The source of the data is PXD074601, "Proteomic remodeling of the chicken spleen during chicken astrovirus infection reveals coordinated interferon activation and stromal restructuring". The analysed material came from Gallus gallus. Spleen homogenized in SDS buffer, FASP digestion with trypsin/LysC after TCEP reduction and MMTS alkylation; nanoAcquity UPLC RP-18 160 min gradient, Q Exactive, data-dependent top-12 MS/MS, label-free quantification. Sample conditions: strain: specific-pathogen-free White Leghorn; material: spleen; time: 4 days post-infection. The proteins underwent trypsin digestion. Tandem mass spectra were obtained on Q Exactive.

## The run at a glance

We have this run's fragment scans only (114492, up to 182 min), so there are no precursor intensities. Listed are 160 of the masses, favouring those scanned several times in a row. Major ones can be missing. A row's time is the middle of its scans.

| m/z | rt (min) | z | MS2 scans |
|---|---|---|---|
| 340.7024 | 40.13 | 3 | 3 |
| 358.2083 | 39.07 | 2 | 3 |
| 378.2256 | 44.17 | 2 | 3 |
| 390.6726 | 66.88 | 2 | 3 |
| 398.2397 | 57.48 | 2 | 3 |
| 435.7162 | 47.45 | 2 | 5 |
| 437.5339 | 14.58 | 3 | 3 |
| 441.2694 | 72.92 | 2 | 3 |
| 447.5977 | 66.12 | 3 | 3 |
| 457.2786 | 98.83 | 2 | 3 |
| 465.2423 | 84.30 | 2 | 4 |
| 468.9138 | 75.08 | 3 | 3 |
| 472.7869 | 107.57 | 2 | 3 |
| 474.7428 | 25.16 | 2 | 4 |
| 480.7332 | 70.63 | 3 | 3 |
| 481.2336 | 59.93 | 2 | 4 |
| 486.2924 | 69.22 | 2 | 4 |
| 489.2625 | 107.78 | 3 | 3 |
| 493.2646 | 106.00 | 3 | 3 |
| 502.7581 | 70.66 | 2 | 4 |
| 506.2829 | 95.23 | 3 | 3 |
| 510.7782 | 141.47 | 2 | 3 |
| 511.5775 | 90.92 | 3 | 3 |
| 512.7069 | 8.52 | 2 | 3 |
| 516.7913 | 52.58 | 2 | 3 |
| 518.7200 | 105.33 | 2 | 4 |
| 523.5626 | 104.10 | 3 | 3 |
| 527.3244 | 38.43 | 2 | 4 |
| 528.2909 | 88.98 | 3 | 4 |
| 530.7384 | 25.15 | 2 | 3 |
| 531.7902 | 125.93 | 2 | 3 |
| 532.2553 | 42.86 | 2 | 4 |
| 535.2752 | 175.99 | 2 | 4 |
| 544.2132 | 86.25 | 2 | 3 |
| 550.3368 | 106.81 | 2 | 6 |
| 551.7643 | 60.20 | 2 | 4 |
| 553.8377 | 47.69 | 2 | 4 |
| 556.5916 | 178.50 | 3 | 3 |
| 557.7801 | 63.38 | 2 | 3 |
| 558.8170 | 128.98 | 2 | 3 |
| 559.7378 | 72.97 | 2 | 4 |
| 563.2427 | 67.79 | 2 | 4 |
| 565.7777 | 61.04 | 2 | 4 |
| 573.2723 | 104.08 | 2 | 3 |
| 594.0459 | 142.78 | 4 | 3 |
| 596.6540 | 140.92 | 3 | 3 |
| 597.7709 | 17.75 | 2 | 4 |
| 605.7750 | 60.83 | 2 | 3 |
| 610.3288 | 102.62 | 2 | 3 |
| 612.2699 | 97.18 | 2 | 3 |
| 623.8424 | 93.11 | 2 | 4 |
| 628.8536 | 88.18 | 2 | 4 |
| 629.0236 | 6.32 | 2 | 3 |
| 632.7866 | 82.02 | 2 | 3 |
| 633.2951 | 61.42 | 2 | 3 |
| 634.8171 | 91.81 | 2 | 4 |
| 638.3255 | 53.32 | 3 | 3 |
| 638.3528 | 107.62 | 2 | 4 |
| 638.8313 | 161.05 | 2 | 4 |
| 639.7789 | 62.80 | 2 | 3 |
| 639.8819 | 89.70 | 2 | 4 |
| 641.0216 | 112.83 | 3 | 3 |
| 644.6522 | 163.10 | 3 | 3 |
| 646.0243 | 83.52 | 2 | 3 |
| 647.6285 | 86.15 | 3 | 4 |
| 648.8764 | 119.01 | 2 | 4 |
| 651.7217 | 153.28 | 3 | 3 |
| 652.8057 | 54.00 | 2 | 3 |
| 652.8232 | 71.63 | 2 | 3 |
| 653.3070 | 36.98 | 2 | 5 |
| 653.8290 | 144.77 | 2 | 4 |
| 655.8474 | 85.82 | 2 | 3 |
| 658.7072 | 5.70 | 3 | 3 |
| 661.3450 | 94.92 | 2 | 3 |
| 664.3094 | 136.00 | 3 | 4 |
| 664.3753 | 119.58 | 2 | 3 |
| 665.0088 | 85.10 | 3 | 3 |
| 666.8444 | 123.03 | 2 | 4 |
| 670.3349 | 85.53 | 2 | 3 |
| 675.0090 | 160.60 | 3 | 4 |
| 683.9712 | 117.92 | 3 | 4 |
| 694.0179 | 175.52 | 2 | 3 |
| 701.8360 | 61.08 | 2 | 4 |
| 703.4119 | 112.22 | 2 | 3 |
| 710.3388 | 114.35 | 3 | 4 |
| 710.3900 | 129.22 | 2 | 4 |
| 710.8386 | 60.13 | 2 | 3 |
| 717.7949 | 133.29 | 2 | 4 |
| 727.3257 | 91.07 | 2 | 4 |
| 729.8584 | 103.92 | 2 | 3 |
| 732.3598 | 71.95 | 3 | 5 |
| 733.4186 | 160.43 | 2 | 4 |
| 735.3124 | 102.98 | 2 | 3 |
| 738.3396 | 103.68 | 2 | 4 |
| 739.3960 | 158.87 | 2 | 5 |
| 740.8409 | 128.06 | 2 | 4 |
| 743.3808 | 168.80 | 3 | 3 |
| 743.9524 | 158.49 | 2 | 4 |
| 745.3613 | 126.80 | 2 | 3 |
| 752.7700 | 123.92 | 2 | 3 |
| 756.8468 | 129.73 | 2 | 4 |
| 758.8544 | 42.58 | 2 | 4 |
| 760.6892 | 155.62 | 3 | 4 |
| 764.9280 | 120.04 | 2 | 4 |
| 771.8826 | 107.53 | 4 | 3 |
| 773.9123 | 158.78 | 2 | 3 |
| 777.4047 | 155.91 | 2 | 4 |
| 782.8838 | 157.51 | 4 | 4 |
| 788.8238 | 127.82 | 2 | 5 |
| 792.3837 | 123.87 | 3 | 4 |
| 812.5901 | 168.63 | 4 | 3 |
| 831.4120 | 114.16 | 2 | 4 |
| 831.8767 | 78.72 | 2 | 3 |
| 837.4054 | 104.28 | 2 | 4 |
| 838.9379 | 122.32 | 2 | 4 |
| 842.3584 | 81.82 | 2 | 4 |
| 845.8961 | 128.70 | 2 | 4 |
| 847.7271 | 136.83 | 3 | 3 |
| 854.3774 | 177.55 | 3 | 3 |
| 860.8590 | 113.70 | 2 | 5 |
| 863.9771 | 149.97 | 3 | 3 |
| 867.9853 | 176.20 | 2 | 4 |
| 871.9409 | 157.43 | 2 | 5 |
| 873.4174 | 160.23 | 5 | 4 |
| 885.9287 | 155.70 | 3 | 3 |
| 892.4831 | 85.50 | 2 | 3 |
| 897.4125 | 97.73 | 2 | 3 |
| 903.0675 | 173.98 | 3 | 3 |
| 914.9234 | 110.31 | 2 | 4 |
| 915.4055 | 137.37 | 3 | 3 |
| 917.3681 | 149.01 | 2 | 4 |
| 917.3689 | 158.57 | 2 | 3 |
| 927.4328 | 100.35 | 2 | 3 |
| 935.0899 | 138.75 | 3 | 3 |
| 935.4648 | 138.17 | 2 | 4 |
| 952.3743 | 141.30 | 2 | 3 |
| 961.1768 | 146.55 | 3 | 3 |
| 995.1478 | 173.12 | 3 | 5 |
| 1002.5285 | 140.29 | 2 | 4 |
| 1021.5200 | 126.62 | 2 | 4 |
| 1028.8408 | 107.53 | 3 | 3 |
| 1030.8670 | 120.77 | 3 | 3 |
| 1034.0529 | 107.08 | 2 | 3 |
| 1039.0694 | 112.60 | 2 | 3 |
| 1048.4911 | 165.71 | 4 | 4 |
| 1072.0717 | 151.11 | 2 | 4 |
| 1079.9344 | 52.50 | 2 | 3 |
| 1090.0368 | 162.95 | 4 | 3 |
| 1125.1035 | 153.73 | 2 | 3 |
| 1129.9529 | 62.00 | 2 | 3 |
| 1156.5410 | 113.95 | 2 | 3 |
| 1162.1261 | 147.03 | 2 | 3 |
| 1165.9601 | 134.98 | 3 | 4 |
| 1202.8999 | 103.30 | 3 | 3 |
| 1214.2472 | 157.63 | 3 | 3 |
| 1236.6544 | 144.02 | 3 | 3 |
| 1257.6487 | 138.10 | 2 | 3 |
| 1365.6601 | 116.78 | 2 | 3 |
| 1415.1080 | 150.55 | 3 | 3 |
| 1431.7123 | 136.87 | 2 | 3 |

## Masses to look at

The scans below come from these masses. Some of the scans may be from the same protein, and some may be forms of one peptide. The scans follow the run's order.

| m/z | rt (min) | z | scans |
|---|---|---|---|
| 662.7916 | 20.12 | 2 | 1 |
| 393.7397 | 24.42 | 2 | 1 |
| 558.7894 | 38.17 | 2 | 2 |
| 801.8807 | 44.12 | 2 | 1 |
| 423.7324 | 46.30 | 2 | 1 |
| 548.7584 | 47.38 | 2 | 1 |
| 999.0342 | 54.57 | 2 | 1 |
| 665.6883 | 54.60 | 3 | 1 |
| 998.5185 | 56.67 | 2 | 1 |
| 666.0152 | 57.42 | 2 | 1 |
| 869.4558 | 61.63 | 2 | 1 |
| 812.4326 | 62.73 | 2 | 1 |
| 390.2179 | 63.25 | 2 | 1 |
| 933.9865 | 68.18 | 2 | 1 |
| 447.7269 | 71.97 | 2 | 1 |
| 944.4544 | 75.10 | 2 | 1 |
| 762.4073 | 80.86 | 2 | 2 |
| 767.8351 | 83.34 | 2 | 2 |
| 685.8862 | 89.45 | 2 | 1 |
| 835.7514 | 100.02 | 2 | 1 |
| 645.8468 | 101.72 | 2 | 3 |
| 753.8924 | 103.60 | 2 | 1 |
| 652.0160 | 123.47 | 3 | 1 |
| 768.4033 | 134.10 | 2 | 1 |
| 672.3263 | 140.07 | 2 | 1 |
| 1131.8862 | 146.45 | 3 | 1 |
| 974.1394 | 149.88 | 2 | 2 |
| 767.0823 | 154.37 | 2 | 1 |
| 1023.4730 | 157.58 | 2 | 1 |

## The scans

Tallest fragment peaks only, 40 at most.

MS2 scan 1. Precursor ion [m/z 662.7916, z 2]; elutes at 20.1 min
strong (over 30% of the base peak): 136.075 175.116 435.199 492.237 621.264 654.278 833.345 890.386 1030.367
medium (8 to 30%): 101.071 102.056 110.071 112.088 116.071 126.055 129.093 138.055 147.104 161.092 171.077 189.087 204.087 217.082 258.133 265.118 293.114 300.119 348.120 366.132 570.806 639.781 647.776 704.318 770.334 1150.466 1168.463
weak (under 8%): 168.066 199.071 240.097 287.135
Marked peaks:
m/z 175.116: y1
m/z 492.237: y4
m/z 704.318: y6
m/z 890.386: y8
m/z 1168.463: y10
m/z 435.199: b3
m/z 621.264: b5
m/z 833.345: b7
m/z 1150.466: b10
m/z 287.135: y2-NH3
m/z 654.278: precursor-NH3(2+)
m/z 161.092: int. ST-CO
m/z 171.077: int. ST-H2O
m/z 189.087: int. ST
m/z 300.119: int. PDS
m/z 102.056: immonium E
m/z 112.088: immonium R-NH3
m/z 136.075: immonium Y
Call: RYN(deam)GEPDSTER (99%)

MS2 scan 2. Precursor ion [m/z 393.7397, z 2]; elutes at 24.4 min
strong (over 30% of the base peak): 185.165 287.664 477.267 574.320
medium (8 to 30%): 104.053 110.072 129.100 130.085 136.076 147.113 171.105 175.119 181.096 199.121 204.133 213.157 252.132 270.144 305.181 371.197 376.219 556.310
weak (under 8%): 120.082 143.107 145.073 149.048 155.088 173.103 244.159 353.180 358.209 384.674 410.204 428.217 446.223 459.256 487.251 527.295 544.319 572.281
Marked peaks:
m/z 147.113: y1
m/z 204.133: y2
m/z 305.181: y3
m/z 376.219: y4
m/z 477.267: y5
m/z 574.320: y6
m/z 287.664: y6(2+)
m/z 213.157: b2
m/z 130.085: y1-NH3
m/z 358.209: y4-H2O
m/z 459.256: y5-H2O
m/z 556.310: y6-H2O
m/z 185.165: a2
m/z 252.132: int. PTA-H2O
m/z 270.144: int. PTA
m/z 428.217: int. PTATG
Call: VIPTATGK (99%)

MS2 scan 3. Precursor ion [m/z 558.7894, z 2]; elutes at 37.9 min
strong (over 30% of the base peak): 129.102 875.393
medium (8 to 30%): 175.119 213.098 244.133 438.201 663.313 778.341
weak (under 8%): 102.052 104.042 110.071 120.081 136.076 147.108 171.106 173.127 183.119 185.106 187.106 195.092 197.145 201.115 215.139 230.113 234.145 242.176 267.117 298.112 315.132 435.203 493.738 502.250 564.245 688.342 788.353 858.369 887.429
Marked peaks:
m/z 175.119: y1
m/z 435.203: y3
m/z 564.245: y4
m/z 663.313: y5
m/z 778.341: y6
m/z 875.393: y7
m/z 438.201: y7(2+)
m/z 502.250: y8(2+)
m/z 858.369: y7-NH3
m/z 493.738: y8-NH3(2+)
Call: LKPDVEMER (99%)

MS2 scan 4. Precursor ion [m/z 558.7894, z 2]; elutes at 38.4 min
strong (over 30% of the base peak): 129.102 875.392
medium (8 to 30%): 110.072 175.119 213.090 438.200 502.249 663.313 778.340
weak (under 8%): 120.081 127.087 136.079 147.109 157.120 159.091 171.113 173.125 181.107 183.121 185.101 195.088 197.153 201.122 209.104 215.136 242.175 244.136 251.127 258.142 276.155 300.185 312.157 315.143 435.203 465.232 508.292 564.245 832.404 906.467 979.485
The same precursor as scan 3. Shared peaks include scan 3's y1, y3, y4, y5, y6, y7, y7(2+) and y8(2+).
Marked peaks:
m/z 175.119: y1
m/z 435.203: y3
m/z 564.245: y4
m/z 663.313: y5
m/z 778.340: y6
m/z 875.392: y7
m/z 438.200: y7(2+)
m/z 502.249: y8(2+)
m/z 312.157: int. PDV
Call: LKPDVEMER (99%)

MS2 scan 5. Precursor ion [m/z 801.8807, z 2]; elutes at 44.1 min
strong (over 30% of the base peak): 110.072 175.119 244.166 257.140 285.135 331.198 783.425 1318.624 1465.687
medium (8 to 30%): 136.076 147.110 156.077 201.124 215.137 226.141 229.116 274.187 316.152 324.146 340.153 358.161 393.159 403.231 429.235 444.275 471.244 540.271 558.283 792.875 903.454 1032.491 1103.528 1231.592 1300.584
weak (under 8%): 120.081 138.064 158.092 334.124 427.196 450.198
Marked peaks:
m/z 175.119: y1
m/z 274.187: y2
m/z 403.231: y3
m/z 903.454: y8
m/z 1032.491: y9
m/z 1103.528: y10
m/z 1231.592: y11
m/z 1318.624: y12
m/z 1465.687: y13
m/z 285.135: b2
m/z 158.092: y1-NH3
m/z 257.140: a2
m/z 792.875: precursor-H2O(2+)
m/z 201.124: int. LD-CO
m/z 229.116: int. LD
m/z 340.153: int. LDE-H2O
m/z 358.161: int. LDE
m/z 110.072: immonium H
m/z 120.081: immonium F
Call: HFSQAEGSQLDEVR (99%)

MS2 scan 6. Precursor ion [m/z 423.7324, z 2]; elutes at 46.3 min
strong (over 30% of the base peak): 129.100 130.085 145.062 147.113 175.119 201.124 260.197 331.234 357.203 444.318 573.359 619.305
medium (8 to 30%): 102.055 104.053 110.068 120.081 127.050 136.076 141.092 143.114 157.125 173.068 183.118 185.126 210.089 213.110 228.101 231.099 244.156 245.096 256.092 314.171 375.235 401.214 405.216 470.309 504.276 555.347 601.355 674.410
Marked peaks:
m/z 147.113: y1
m/z 260.197: y2
m/z 331.234: y3
m/z 444.318: y4
m/z 573.359: y5
m/z 674.410: y6
m/z 130.085: y1-NH3
m/z 555.347: y5-H2O
m/z 256.092: b3-H2O
m/z 145.062: a2
m/z 314.171: int. ELA
m/z 102.055: immonium E
Call: DGTELALK (99%)

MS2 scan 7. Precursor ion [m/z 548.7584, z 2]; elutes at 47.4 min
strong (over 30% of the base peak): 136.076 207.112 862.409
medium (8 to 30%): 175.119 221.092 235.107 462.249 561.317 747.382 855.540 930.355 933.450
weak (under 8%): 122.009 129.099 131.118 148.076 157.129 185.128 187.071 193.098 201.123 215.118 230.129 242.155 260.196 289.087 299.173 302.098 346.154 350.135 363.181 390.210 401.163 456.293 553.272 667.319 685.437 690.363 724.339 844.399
Marked peaks:
m/z 175.119: y1
m/z 363.181: y3
m/z 462.249: y4
m/z 561.317: y5
m/z 690.363: y6
m/z 747.382: y7
m/z 862.409: y8
m/z 933.450: y9
m/z 235.107: b2
m/z 350.135: b3
m/z 346.154: y3-NH3
m/z 844.399: y8-H2O
m/z 207.112: a2
m/z 187.071: int. AD
m/z 302.098: int. DGE
m/z 136.076: immonium Y
Call: YADGEVVMGR (99%)
Apparently also in the isolation window: YGC(mmts)GNYGASR (2+), giving b2 221.092, y4 390.210, y5 553.272, y6 667.319, y7 724.339, y9 930.355

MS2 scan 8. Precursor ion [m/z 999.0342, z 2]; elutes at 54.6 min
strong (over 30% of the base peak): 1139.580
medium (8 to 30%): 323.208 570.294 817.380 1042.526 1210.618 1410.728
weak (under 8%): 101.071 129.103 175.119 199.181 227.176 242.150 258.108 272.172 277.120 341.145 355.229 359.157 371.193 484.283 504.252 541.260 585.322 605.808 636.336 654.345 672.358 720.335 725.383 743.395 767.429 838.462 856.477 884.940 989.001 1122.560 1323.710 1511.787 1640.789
Marked peaks:
m/z 175.119: y1
m/z 504.252: y4
m/z 720.335: y6
m/z 817.380: y7
m/z 1042.526: y9
m/z 1139.580: y10
m/z 570.294: y10(2+)
m/z 1210.618: y11
m/z 605.808: y11(2+)
m/z 1323.710: y12
m/z 1410.728: y13
m/z 1511.787: y14
m/z 884.940: y16(2+)
m/z 227.176: b2
m/z 355.229: b3
m/z 484.283: b4
m/z 585.322: b5
m/z 672.358: b6
m/z 856.477: b8
m/z 1122.560: y10-NH3
m/z 654.345: b6-H2O
m/z 767.429: b7-H2O
m/z 838.462: b8-H2O
m/z 199.181: a2
m/z 242.150: int. IQ
m/z 258.108: int. QE
m/z 323.208: int. PPK
m/z 341.145: int. QET-H2O
m/z 359.157: int. QET
m/z 371.193: int. IQE
m/z 636.336: int. PPKPSE
m/z 101.071: immonium Q
Call: IIQETSLAPPKPSENNTR isolated at M+2 (99%)

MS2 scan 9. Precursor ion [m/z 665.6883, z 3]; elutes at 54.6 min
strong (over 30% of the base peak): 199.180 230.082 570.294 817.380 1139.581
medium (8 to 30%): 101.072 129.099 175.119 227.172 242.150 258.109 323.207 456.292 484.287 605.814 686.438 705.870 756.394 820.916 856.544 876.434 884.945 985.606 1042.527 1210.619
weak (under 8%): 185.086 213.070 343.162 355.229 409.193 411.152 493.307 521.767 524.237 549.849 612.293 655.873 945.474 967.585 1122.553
Marked peaks:
m/z 175.119: y1
m/z 817.380: y7
m/z 409.193: y7(2+)
m/z 945.474: y8
m/z 1042.527: y9
m/z 521.767: y9(2+)
m/z 1139.581: y10
m/z 570.294: y10(2+)
m/z 1210.619: y11
m/z 605.814: y11(2+)
m/z 705.870: y13(2+)
m/z 756.394: y14(2+)
m/z 820.916: y15(2+)
m/z 884.945: y16(2+)
m/z 1122.553: y10-NH3
m/z 876.434: y16-NH3(2+)
m/z 199.180: a2
m/z 242.150: int. IQ
m/z 258.109: int. QE
m/z 323.207: int. PPK
m/z 101.072: immonium Q
Call: IIQETSLAPPKPSENNTR (99%)

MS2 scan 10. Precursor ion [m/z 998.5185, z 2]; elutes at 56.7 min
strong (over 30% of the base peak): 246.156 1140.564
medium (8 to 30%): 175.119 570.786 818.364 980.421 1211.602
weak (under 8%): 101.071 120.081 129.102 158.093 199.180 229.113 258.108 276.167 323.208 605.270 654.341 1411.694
Against scan 9, this peptide measures about 0.98 Da heavier. The peaks in common include scan 9's y1. Shifted by that mass, divided by the ion's charge: scan 9's y7 to 818.364, y10 to 1140.564, y10(2+) to 570.786, y11 to 1211.602.
Marked peaks:
m/z 175.119: y1
m/z 276.167: y2
m/z 818.364: y7
m/z 1140.564: y10
m/z 570.786: y10(2+)
m/z 1211.602: y11
m/z 158.093: y1-NH3
m/z 654.341: b6-H2O
m/z 199.180: a2
m/z 258.108: int. QE
m/z 323.208: int. PPK
m/z 101.071: immonium Q
Call: IIQETSLAPPKPSENN(deam)TR (55%); IIQETSLAPPKPSEN(deam)NTR (30%); something else (15%)
The peaks do not settle the modification site.

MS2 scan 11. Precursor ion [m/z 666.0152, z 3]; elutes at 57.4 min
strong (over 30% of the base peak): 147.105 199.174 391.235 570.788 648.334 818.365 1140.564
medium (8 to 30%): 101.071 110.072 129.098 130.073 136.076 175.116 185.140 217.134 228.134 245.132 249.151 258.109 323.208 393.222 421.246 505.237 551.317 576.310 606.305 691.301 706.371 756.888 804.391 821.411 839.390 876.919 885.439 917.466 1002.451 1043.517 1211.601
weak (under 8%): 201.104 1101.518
Against scan 9, this peptide measures about 0.98 Da heavier. Shared peaks include that scan's y1. Moved by the same mass, divided by the ion's charge: that scan's y7 to 818.365, y9 to 1043.517, y10 to 1140.564, y10(2+) to 570.788, y11 to 1211.601.
Marked peaks:
m/z 175.116: y1
m/z 505.237: y4
m/z 818.365: y7
m/z 1043.517: y9
m/z 1140.564: y10
m/z 570.788: y10(2+)
m/z 1211.601: y11
m/z 606.305: y11(2+)
m/z 706.371: y13(2+)
m/z 756.888: y14(2+)
m/z 821.411: y15(2+)
m/z 885.439: y16(2+)
m/z 130.073: y2-NH3(2+)
m/z 876.919: y16-NH3(2+)
m/z 323.208: int. PPK
m/z 101.071: immonium Q
Call: IIQETSLAPPKPSEN(deam)NTR (65%); IIQETSLAPPKPSENN(deam)TR (30%)
The peaks do not settle the modification site.

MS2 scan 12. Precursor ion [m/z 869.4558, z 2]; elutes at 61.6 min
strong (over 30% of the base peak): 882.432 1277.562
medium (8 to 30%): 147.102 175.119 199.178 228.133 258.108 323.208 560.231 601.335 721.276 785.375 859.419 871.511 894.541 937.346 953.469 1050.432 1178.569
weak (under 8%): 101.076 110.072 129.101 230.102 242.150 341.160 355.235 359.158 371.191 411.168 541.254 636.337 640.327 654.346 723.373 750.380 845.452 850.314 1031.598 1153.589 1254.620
Relative to scan 9, this peptide measures about 257.15 Da lighter. Shifted by that mass: that scan's y7 to 560.231 (y5 here), y9 to 785.375 (y7 here), y10 to 882.432 (y8 here), y11 to 953.469 (y9 here).
Marked peaks:
m/z 560.231: y5
m/z 785.375: y7
m/z 882.432: y8
m/z 953.469: y9
m/z 1153.589: y11
m/z 1254.620: y12
m/z 355.235: b3
m/z 654.346: b6-H2O
m/z 199.178: a2
m/z 323.208: int. PPK
m/z 359.158: int. QET
m/z 371.191: int. IQE
m/z 636.337: int. PPKPSE
Call: IIQETSLAPPKPSENN (90%)

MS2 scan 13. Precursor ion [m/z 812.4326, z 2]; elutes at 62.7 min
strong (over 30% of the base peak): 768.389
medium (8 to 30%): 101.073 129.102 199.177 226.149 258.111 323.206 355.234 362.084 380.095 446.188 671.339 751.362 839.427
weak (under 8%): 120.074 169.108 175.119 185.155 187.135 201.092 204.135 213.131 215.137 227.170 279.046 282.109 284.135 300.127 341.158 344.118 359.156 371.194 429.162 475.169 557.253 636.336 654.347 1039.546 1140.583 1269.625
Compared with scan 12, the neutral mass is about 114.05 Da lighter. Shared peaks include scan 12's b3. Moved by the same mass: scan 12's y5 to 446.188 (y4 here), y7 to 671.339 (y6 here), y8 to 768.389 (y7 here), y9 to 839.427 (y8 here), y11 to 1039.546 (y10 here).
Marked peaks:
m/z 446.188: y4
m/z 671.339: y6
m/z 768.389: y7
m/z 839.427: y8
m/z 1039.546: y10
m/z 1140.583: y11
m/z 1269.625: y12
m/z 355.234: b3
m/z 429.162: y4-NH3
m/z 557.253: y5-NH3
m/z 751.362: y7-NH3
m/z 654.347: b6-H2O
m/z 199.177: a2
m/z 323.206: int. PPK
m/z 359.156: int. QET
m/z 371.194: int. IQE
m/z 636.336: int. PPKPSE
Call: IIQETSLAPPKPSEN (99%)

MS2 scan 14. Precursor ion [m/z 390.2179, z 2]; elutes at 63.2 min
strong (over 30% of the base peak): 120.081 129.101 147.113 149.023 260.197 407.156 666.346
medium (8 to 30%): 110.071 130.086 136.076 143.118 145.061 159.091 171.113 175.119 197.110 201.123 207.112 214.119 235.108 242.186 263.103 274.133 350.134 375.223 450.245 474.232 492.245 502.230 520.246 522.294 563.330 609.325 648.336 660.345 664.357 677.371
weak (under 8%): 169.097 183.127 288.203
Marked peaks:
m/z 147.113: y1
m/z 260.197: y2
m/z 375.223: y3
m/z 522.294: y4
m/z 609.325: y5
m/z 666.346: y6
m/z 171.113: b2
m/z 129.101: y1-H2O
m/z 130.086: y1-NH3
m/z 242.186: y2-H2O
m/z 648.336: y6-H2O
m/z 502.230: b5-H2O
m/z 143.118: a2
m/z 145.061: int. GS
m/z 207.112: int. SF-CO
m/z 235.108: int. SF
m/z 263.103: int. FD
m/z 350.134: int. SFD
m/z 407.156: int. GSFD
m/z 120.081: immonium F
Call: IGSFDLK (99%)

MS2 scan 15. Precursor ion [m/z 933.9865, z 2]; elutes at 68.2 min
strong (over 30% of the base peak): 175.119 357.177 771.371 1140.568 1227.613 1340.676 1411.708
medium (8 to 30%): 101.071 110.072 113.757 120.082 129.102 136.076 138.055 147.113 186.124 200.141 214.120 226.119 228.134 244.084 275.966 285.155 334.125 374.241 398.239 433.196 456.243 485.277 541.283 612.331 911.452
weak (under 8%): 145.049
Marked peaks:
m/z 175.119: y1
m/z 541.283: y4
m/z 771.371: y6
m/z 1140.568: y9
m/z 1227.613: y10
m/z 1340.676: y11
m/z 1411.708: y12
m/z 357.177: b3
m/z 456.243: b4
m/z 285.155: int. NVA
m/z 398.239: int. NVAL
m/z 101.071: immonium Q
m/z 110.072: immonium H
Call: LENVALSQQLTETQHR (98%)

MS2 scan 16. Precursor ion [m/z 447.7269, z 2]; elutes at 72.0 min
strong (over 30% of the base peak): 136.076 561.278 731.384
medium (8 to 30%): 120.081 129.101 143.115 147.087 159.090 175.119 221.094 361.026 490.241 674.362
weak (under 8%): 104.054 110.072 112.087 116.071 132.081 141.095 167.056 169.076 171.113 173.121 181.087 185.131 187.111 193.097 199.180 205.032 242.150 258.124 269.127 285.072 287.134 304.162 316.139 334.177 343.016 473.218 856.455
Marked peaks:
m/z 175.119: y1
m/z 304.162: y2
m/z 490.241: y3
m/z 561.278: y4
m/z 674.362: y5
m/z 731.384: y6
m/z 221.094: b2
m/z 334.177: b3
m/z 287.134: y2-NH3
m/z 473.218: y3-NH3
m/z 193.097: a2
m/z 171.113: int. GL
m/z 185.131: int. LA
m/z 242.150: int. GLA
m/z 258.124: int. AW
m/z 112.087: immonium R-NH3
m/z 136.076: immonium Y
m/z 159.090: immonium W
Call: YGLAWER (99%)

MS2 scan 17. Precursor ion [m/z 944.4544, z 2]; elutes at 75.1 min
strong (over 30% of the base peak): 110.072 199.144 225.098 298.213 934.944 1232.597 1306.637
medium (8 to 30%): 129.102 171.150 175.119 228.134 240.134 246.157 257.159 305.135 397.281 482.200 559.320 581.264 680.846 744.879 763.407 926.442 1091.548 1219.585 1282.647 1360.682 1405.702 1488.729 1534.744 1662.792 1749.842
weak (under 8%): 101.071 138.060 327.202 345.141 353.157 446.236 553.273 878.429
Marked peaks:
m/z 175.119: y1
m/z 246.157: y2
m/z 446.236: y4
m/z 559.320: y5
m/z 1091.548: y9
m/z 1306.637: y11
m/z 1405.702: y12
m/z 1534.744: y13
m/z 1749.842: y15
m/z 225.098: b2
m/z 353.157: b3
m/z 482.200: b4
m/z 581.264: b5
m/z 553.273: a5
m/z 934.944: precursor-H2O(2+)
m/z 345.141: int. SQE
m/z 101.071: immonium Q
m/z 110.072: immonium H
Call: HSQEVSQFQQELAEAR isolated at M+1 (99%)

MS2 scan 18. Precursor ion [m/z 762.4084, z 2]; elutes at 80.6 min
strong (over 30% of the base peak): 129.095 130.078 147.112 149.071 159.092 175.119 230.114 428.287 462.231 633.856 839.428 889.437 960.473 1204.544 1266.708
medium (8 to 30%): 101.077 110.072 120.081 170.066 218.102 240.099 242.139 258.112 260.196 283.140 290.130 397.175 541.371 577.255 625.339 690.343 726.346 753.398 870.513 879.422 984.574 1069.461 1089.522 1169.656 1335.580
Marked peaks:
m/z 147.112: y1
m/z 260.196: y2
m/z 428.287: y4
m/z 541.371: y5
m/z 984.574: y9
m/z 1169.656: y11
m/z 1266.708: y12
m/z 633.856: y12(2+)
m/z 258.112: b2
m/z 625.339: y12-NH3(2+)
m/z 240.099: b2-H2O
m/z 230.114: a2
m/z 753.398: precursor-H2O(2+)
m/z 283.140: int. PGQ
Call: QEPGQNSEILPALK (99%)
Apparently also in the isolation window: WMDEAQALDTADR (2+), giving y1 175.119, y4 462.231, y5 577.255, y6 690.343, y8 889.437, y9 960.473, y10 1089.522, y11 1204.544, y12 1335.580

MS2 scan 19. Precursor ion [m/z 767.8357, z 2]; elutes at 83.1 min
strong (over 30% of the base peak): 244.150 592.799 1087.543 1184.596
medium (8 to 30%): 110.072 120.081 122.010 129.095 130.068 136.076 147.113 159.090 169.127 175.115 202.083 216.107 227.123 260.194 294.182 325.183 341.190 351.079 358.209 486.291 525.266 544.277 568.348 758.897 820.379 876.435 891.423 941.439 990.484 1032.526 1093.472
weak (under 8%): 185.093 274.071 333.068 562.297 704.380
Marked peaks:
m/z 147.113: y1
m/z 358.209: y3
m/z 562.297: y5
m/z 820.379: y7
m/z 891.423: y8
m/z 990.484: y9
m/z 1087.543: y10
m/z 544.277: y10(2+)
m/z 1184.596: y11
m/z 592.799: y11(2+)
m/z 202.083: b2
m/z 351.079: b3
m/z 333.068: b3-H2O
m/z 294.182: int. PPV
m/z 120.081: immonium F
Call: NSC(mmts)PPVAEEFGNPK (99%)

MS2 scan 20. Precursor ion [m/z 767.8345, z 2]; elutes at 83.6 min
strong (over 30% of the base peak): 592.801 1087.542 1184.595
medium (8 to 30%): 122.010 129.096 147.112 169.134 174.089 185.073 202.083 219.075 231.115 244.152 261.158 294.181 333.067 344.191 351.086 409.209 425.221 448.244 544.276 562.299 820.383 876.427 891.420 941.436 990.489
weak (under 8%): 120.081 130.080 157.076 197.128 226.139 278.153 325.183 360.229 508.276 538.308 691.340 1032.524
The same precursor as scan 19. Shared peaks include scan 19's y5, y7, y8, y9, y10, y10(2+), y11 and y11(2+).
Marked peaks:
m/z 147.112: y1
m/z 562.299: y5
m/z 691.340: y6
m/z 820.383: y7
m/z 891.420: y8
m/z 990.489: y9
m/z 1087.542: y10
m/z 544.276: y10(2+)
m/z 1184.595: y11
m/z 592.801: y11(2+)
m/z 202.083: b2
m/z 333.067: b3-H2O
m/z 174.089: a2
m/z 169.134: int. PV-CO
m/z 197.128: int. PV
m/z 294.181: int. PPV
m/z 120.081: immonium F
Call: NSC(mmts)PPVAEEFGNPK (99%)

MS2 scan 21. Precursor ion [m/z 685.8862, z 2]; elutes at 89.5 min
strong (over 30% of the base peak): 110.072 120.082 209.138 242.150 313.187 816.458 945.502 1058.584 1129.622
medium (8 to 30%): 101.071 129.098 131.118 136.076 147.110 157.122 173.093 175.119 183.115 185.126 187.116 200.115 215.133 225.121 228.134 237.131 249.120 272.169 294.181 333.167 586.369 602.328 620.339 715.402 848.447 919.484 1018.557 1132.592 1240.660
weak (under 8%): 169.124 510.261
Marked peaks:
m/z 175.119: y1
m/z 586.369: y5
m/z 816.458: y7
m/z 945.502: y8
m/z 1058.584: y9
m/z 1129.622: y10
m/z 242.150: b2
m/z 313.187: b3
m/z 1240.660: y11-NH3
m/z 620.339: y11-H2O(2+)
m/z 225.121: b2-NH3
m/z 101.071: immonium Q
Call: IQALETELQAVR (99%)

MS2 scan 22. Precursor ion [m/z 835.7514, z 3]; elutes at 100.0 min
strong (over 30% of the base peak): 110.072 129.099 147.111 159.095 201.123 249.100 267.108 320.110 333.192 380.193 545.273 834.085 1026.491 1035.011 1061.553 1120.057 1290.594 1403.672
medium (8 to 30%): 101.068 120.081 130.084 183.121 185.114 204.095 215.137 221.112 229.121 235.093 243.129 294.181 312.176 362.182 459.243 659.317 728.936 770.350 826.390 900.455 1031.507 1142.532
Marked peaks:
m/z 147.111: y1
m/z 229.121: b2
m/z 130.084: y1-NH3
m/z 201.123: a2
m/z 110.072: immonium H
Call: EVTEVHQQMVEIENHLQSVQK (60%); something else (40%)

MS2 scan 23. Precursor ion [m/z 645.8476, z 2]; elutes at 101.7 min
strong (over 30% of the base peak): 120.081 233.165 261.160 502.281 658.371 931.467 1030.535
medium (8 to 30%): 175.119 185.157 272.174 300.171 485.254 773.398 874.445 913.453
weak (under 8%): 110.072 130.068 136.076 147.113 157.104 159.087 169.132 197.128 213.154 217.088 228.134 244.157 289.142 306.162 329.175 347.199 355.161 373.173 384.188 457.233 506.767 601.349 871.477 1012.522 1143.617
Marked peaks:
m/z 175.119: y1
m/z 306.162: y2
m/z 502.281: y4
m/z 601.349: y5
m/z 658.371: y6
m/z 773.398: y7
m/z 874.445: y8
m/z 931.467: y9
m/z 1030.535: y10
m/z 1143.617: y11
m/z 261.160: b2
m/z 485.254: y4-NH3
m/z 913.453: y9-H2O
m/z 457.233: y9-H2O(2+)
m/z 1012.522: y10-H2O
m/z 506.767: y10-H2O(2+)
m/z 233.165: a2
m/z 169.132: int. VP-CO
m/z 197.128: int. VP
m/z 373.173: int. VGTD
m/z 120.081: immonium F
Call: FLVGTDGVPVMR (99%)

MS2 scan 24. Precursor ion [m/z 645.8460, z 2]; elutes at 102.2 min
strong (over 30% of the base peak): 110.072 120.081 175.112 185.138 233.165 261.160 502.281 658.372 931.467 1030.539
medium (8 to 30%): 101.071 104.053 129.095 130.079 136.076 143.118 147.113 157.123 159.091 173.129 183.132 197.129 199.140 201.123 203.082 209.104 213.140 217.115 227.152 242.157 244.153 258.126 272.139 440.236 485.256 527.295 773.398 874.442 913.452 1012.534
Same precursor as scan 23. Recurring here: that scan's b2, y4, y6, y7, y8, y9 and y10.
Marked peaks:
m/z 502.281: y4
m/z 658.372: y6
m/z 773.398: y7
m/z 874.442: y8
m/z 931.467: y9
m/z 1030.539: y10
m/z 261.160: b2
m/z 485.256: y4-NH3
m/z 913.452: y9-H2O
m/z 1012.534: y10-H2O
m/z 233.165: a2
m/z 197.129: int. VP
m/z 104.053: immonium M
m/z 120.081: immonium F
Call: FLVGTDGVPVMR (99%)

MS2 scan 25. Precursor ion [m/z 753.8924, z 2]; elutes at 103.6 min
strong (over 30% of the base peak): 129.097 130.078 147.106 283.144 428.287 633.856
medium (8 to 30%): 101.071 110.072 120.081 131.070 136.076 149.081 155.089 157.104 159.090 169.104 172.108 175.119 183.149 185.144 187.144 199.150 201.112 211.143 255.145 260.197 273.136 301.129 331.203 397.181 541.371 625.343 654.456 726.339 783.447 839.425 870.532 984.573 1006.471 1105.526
Compared with scan 18, this peptide measures about 17.03 Da lighter. The peaks in common include scan 18's y2, y4, y5, y9 and y12(2+).
Marked peaks:
m/z 260.197: y2
m/z 428.287: y4
m/z 541.371: y5
m/z 654.456: y6
m/z 870.532: y8
m/z 984.573: y9
m/z 633.856: y12(2+)
m/z 625.343: y12-NH3(2+)
m/z 397.181: int. PGQN
m/z 101.071: immonium Q
Call: (pyro)-QEPGQNSEILPALK (99%)

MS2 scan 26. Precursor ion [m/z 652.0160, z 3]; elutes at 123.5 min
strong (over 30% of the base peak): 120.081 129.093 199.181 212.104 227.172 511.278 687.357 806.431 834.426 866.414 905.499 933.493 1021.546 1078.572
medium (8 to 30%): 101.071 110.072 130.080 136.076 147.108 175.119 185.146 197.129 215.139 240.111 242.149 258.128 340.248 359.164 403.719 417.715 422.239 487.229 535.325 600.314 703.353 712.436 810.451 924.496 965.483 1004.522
Marked peaks:
m/z 422.239: y3
m/z 535.325: y4
m/z 810.451: y6
m/z 924.496: y7
m/z 1021.546: y8
m/z 511.278: y8(2+)
m/z 687.357: b7
m/z 834.426: b8
m/z 417.715: b8(2+)
m/z 933.493: b9
m/z 1004.522: y8-NH3
m/z 806.431: a8
m/z 905.499: a9
m/z 197.129: int. VP
m/z 212.104: int. PN
m/z 242.149: int. QL
m/z 487.229: int. PNFQ
m/z 600.314: int. PNFQL
m/z 101.071: immonium Q
m/z 120.081: immonium F
m/z 136.076: immonium Y
Call: YVRPGGGFVPNFQLFQK (90%)

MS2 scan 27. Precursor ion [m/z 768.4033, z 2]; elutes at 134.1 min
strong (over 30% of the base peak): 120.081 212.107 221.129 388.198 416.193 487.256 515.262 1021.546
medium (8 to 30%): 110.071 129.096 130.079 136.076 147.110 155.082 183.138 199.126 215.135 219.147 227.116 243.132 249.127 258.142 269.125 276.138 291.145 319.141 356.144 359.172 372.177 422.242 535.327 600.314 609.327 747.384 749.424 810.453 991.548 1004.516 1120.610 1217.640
Relative to scan 26, the neutral mass is about 418.23 Da lighter. The peaks in common include scan 26's y3, y4, y6 and y8. Moved by the same mass: that scan's b7 to 269.125 (b4 here), b8 to 416.193 (b5 here), b9 to 515.262 (b6 here).
Marked peaks:
m/z 422.242: y3
m/z 535.327: y4
m/z 810.453: y6
m/z 1021.546: y8
m/z 1120.610: y9
m/z 155.082: b2
m/z 212.107: b3
m/z 269.125: b4
m/z 416.193: b5
m/z 515.262: b6
m/z 258.142: y2-NH3
m/z 1004.516: y8-NH3
m/z 388.198: a5
m/z 319.141: int. GGGF
m/z 359.172: int. PNF
m/z 600.314: int. PNFQL
m/z 747.384: int. PNFQLF
m/z 120.081: immonium F
Call: PGGGFVPNFQLFQK (99%)

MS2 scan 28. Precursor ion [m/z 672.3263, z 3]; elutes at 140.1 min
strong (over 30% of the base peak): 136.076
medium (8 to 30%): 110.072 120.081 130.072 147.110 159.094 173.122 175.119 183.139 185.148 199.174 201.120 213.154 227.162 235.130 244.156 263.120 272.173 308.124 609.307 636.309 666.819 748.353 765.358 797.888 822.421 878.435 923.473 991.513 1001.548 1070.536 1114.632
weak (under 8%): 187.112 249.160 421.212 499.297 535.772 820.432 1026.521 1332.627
Marked peaks:
m/z 175.119: y1
m/z 272.173: y2
m/z 499.297: y4
m/z 822.421: y7
m/z 923.473: y8
m/z 1070.536: y9
m/z 535.772: y9(2+)
m/z 609.307: y10(2+)
m/z 1332.627: y11
m/z 666.819: y11(2+)
m/z 748.353: y12(2+)
m/z 797.888: y13(2+)
m/z 308.124: b3
m/z 421.212: b4
m/z 110.072: immonium H
m/z 120.081: immonium F
m/z 136.076: immonium Y
Call: SGYLVYDFFTGHELNPR (99%)

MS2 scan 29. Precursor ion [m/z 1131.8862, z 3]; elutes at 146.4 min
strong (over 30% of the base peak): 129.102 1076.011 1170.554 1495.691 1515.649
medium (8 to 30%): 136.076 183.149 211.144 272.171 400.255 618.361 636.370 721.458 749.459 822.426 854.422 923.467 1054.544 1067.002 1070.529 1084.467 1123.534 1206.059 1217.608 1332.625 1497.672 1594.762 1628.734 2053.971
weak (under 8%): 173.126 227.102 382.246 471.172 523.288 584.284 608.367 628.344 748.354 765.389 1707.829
Relative to scan 28, the neutral mass is about 1378.68 Da heavier. The peaks in common include scan 28's y2, y7, y8, y9, y11 and y12(2+).
Marked peaks:
m/z 272.171: y2
m/z 628.344: y5
m/z 765.389: y6
m/z 822.426: y7
m/z 923.467: y8
m/z 1070.529: y9
m/z 1217.608: y10
m/z 1332.625: y11
m/z 1495.691: y12
m/z 748.354: y12(2+)
m/z 1594.762: y13
m/z 1707.829: y14
m/z 854.422: y14(2+)
m/z 1170.554: y21(2+)
m/z 1206.059: y22(2+)
m/z 1497.672: y27(2+)
m/z 400.255: b4
m/z 1054.544: b10
m/z 382.246: b4-H2O
m/z 173.126: a2
m/z 227.102: int. PE
m/z 471.172: int. PEED
m/z 136.076: immonium Y
Call: SLKAPEEDLAPGGNSGYLVYDFFTGHELNPR (90%)
Apparently also in the isolation window: LPPAGTVLPNGYPC(mmts)YLSGWGR (2+), giving b2 211.144, b7 636.370, b8 749.459, y9 1084.467, y13 1515.649, y14 1628.734

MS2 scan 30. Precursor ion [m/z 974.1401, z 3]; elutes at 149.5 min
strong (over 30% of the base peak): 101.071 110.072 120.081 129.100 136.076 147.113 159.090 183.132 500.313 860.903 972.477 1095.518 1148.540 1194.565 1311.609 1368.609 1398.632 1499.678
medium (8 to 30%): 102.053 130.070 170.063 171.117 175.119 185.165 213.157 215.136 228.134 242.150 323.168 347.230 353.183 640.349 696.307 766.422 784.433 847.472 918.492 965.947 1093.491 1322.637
Marked peaks:
m/z 147.113: y1
m/z 347.230: y3
m/z 847.472: y7
m/z 918.492: y8
m/z 1148.540: y10
m/z 1311.609: y11
m/z 1398.632: y12
m/z 1499.678: y13
m/z 640.349: b6
m/z 1095.518: b9
m/z 1194.565: b10
m/z 1322.637: b11
m/z 129.100: y1-H2O
m/z 185.165: int. VL-CO
m/z 213.157: int. VL
m/z 228.134: int. VQ
m/z 101.071: immonium Q
m/z 102.053: immonium E
m/z 110.072: immonium H
m/z 136.076: immonium Y
m/z 159.090: immonium W
Call: WPGSVLYYEVQVTSYDDASHLYTVK (99%)

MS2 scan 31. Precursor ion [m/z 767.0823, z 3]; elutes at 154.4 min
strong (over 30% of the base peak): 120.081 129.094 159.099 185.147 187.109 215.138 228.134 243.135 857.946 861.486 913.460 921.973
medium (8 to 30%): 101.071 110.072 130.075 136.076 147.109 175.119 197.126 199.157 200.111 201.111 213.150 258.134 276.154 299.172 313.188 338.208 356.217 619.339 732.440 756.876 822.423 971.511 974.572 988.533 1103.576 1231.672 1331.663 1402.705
Marked peaks:
m/z 276.154: y2
m/z 988.533: y8
m/z 1331.663: y11
m/z 1402.705: y12
m/z 822.423: y14(2+)
m/z 857.946: y15(2+)
m/z 921.973: y16(2+)
m/z 971.511: y17(2+)
m/z 243.135: b2
m/z 356.217: b3
m/z 756.876: y13-H2O(2+)
m/z 913.460: y16-NH3(2+)
m/z 338.208: b3-H2O
m/z 215.138: a2
m/z 228.134: int. VQ
m/z 299.172: int. VQA
m/z 313.188: int. QAL
m/z 101.071: immonium Q
Call: ELLVQALQAEVDKLQVEDEK isolated at M+2 (99%)

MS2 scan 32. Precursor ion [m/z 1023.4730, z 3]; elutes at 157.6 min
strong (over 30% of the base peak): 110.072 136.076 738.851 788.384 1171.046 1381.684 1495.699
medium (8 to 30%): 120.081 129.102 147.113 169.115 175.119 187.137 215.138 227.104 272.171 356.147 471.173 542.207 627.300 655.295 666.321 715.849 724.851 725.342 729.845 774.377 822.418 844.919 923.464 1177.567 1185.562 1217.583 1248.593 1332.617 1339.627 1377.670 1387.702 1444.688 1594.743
Marked peaks:
m/z 175.119: y1
m/z 272.171: y2
m/z 822.418: y7
m/z 923.464: y8
m/z 1217.583: y10
m/z 1332.617: y11
m/z 1495.699: y12
m/z 1594.743: y13
m/z 1171.046: y21(2+)
m/z 542.207: b5
m/z 655.295: b6
m/z 627.300: a6
m/z 356.147: int. PEE
m/z 471.173: int. PEED
m/z 110.072: immonium H
m/z 120.081: immonium F
m/z 136.076: immonium Y
Call: APEEDLAPGGN(deam)SGYLVYDFFTGHELNPR isolated at M+2 (90%)

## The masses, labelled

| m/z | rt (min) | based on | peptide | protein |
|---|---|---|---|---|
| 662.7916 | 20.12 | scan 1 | RYN(deam)GEPDSTER | LBR |
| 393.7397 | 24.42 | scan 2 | VIPTATGK | LBR |
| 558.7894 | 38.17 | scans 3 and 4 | LKPDVEMER | LBR |
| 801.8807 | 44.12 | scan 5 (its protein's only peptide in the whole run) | HFSQAEGSQLDEVR | MAEA (rests on one peptide) |
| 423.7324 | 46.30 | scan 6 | DGTELALK | LBR |
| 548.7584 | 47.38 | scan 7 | YADGEVVMGR | LBR |
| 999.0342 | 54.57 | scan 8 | IIQETSLAPPKPSENNTR isolated at M+2 | LBR |
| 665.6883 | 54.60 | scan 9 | IIQETSLAPPKPSENNTR | LBR |
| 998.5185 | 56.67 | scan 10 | IIQETSLAPPKPSENN(deam)TR (site uncertain) | LBR |
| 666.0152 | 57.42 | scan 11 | IIQETSLAPPKPSEN(deam)NTR (site uncertain) | LBR |
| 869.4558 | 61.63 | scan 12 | IIQETSLAPPKPSENN | LBR |
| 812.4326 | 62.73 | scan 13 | IIQETSLAPPKPSEN | LBR |
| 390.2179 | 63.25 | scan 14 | IGSFDLK | LBR |
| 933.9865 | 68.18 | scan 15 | LENVALSQQLTETQHR | GOLGA3 |
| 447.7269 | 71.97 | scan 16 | YGLAWER | LBR |
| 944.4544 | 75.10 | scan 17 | HSQEVSQFQQELAEAR isolated at M+1 | GOLGA3 |
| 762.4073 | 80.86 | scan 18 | QEPGQNSEILPALK | GPX3 |
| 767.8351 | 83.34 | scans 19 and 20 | NSC(mmts)PPVAEEFGNPK | GPX3 |
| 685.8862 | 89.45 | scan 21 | IQALETELQAVR | GOLGA3 |
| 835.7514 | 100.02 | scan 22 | EVTEVHQQMVEIENHLQSVQK (uncertain) | GOLGA3, if the peptide is right |
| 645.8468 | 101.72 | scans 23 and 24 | FLVGTDGVPVMR | GPX3 |
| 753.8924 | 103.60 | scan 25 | (pyro)-QEPGQNSEILPALK | GPX3 |
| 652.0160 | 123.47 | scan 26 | YVRPGGGFVPNFQLFQK | GPX3 |
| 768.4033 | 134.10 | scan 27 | PGGGFVPNFQLFQK | GPX3 |
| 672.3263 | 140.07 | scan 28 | SGYLVYDFFTGHELNPR | LBR |
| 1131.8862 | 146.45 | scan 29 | SLKAPEEDLAPGGNSGYLVYDFFTGHELNPR | LBR |
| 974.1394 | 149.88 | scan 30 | WPGSVLYYEVQVTSYDDASHLYTVK | LBR |
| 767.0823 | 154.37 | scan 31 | ELLVQALQAEVDKLQVEDEK isolated at M+2 | GOLGA3 |
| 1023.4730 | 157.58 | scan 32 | APEEDLAPGGN(deam)SGYLVYDFFTGHELNPR isolated at M+2 | LBR |

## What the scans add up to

- Scans 1, 2, 3, 4, 6, 7, 8, 9, 10, 11, 12, 13, 14, 16, 28, 29, 30 and 32: 14 peptides of Delta(14)-sterol reductase LBR (LBR, P23913). These scans cover residues 6-40, 43-50, 109-137, 150-158, 340-377, 518-525 and 588-594 of its 637 residues.
- Scans 15, 17, 21 and 31: 4 peptides of Golgin A3 (GOLGA3, A0A8V0ZGC2). These scans cover residues 630-645, 1059-1070 and 1242-1277 of its 1516 residues. Scan 22 may belong here too.
- Scans 18, 19, 20, 23, 24, 25, 26 and 27: 5 peptides of Glutathione peroxidase (GPX3, A0A8V0YPP2). These scans cover residues 108-138, 161-174 and 193-204 of its 228 residues.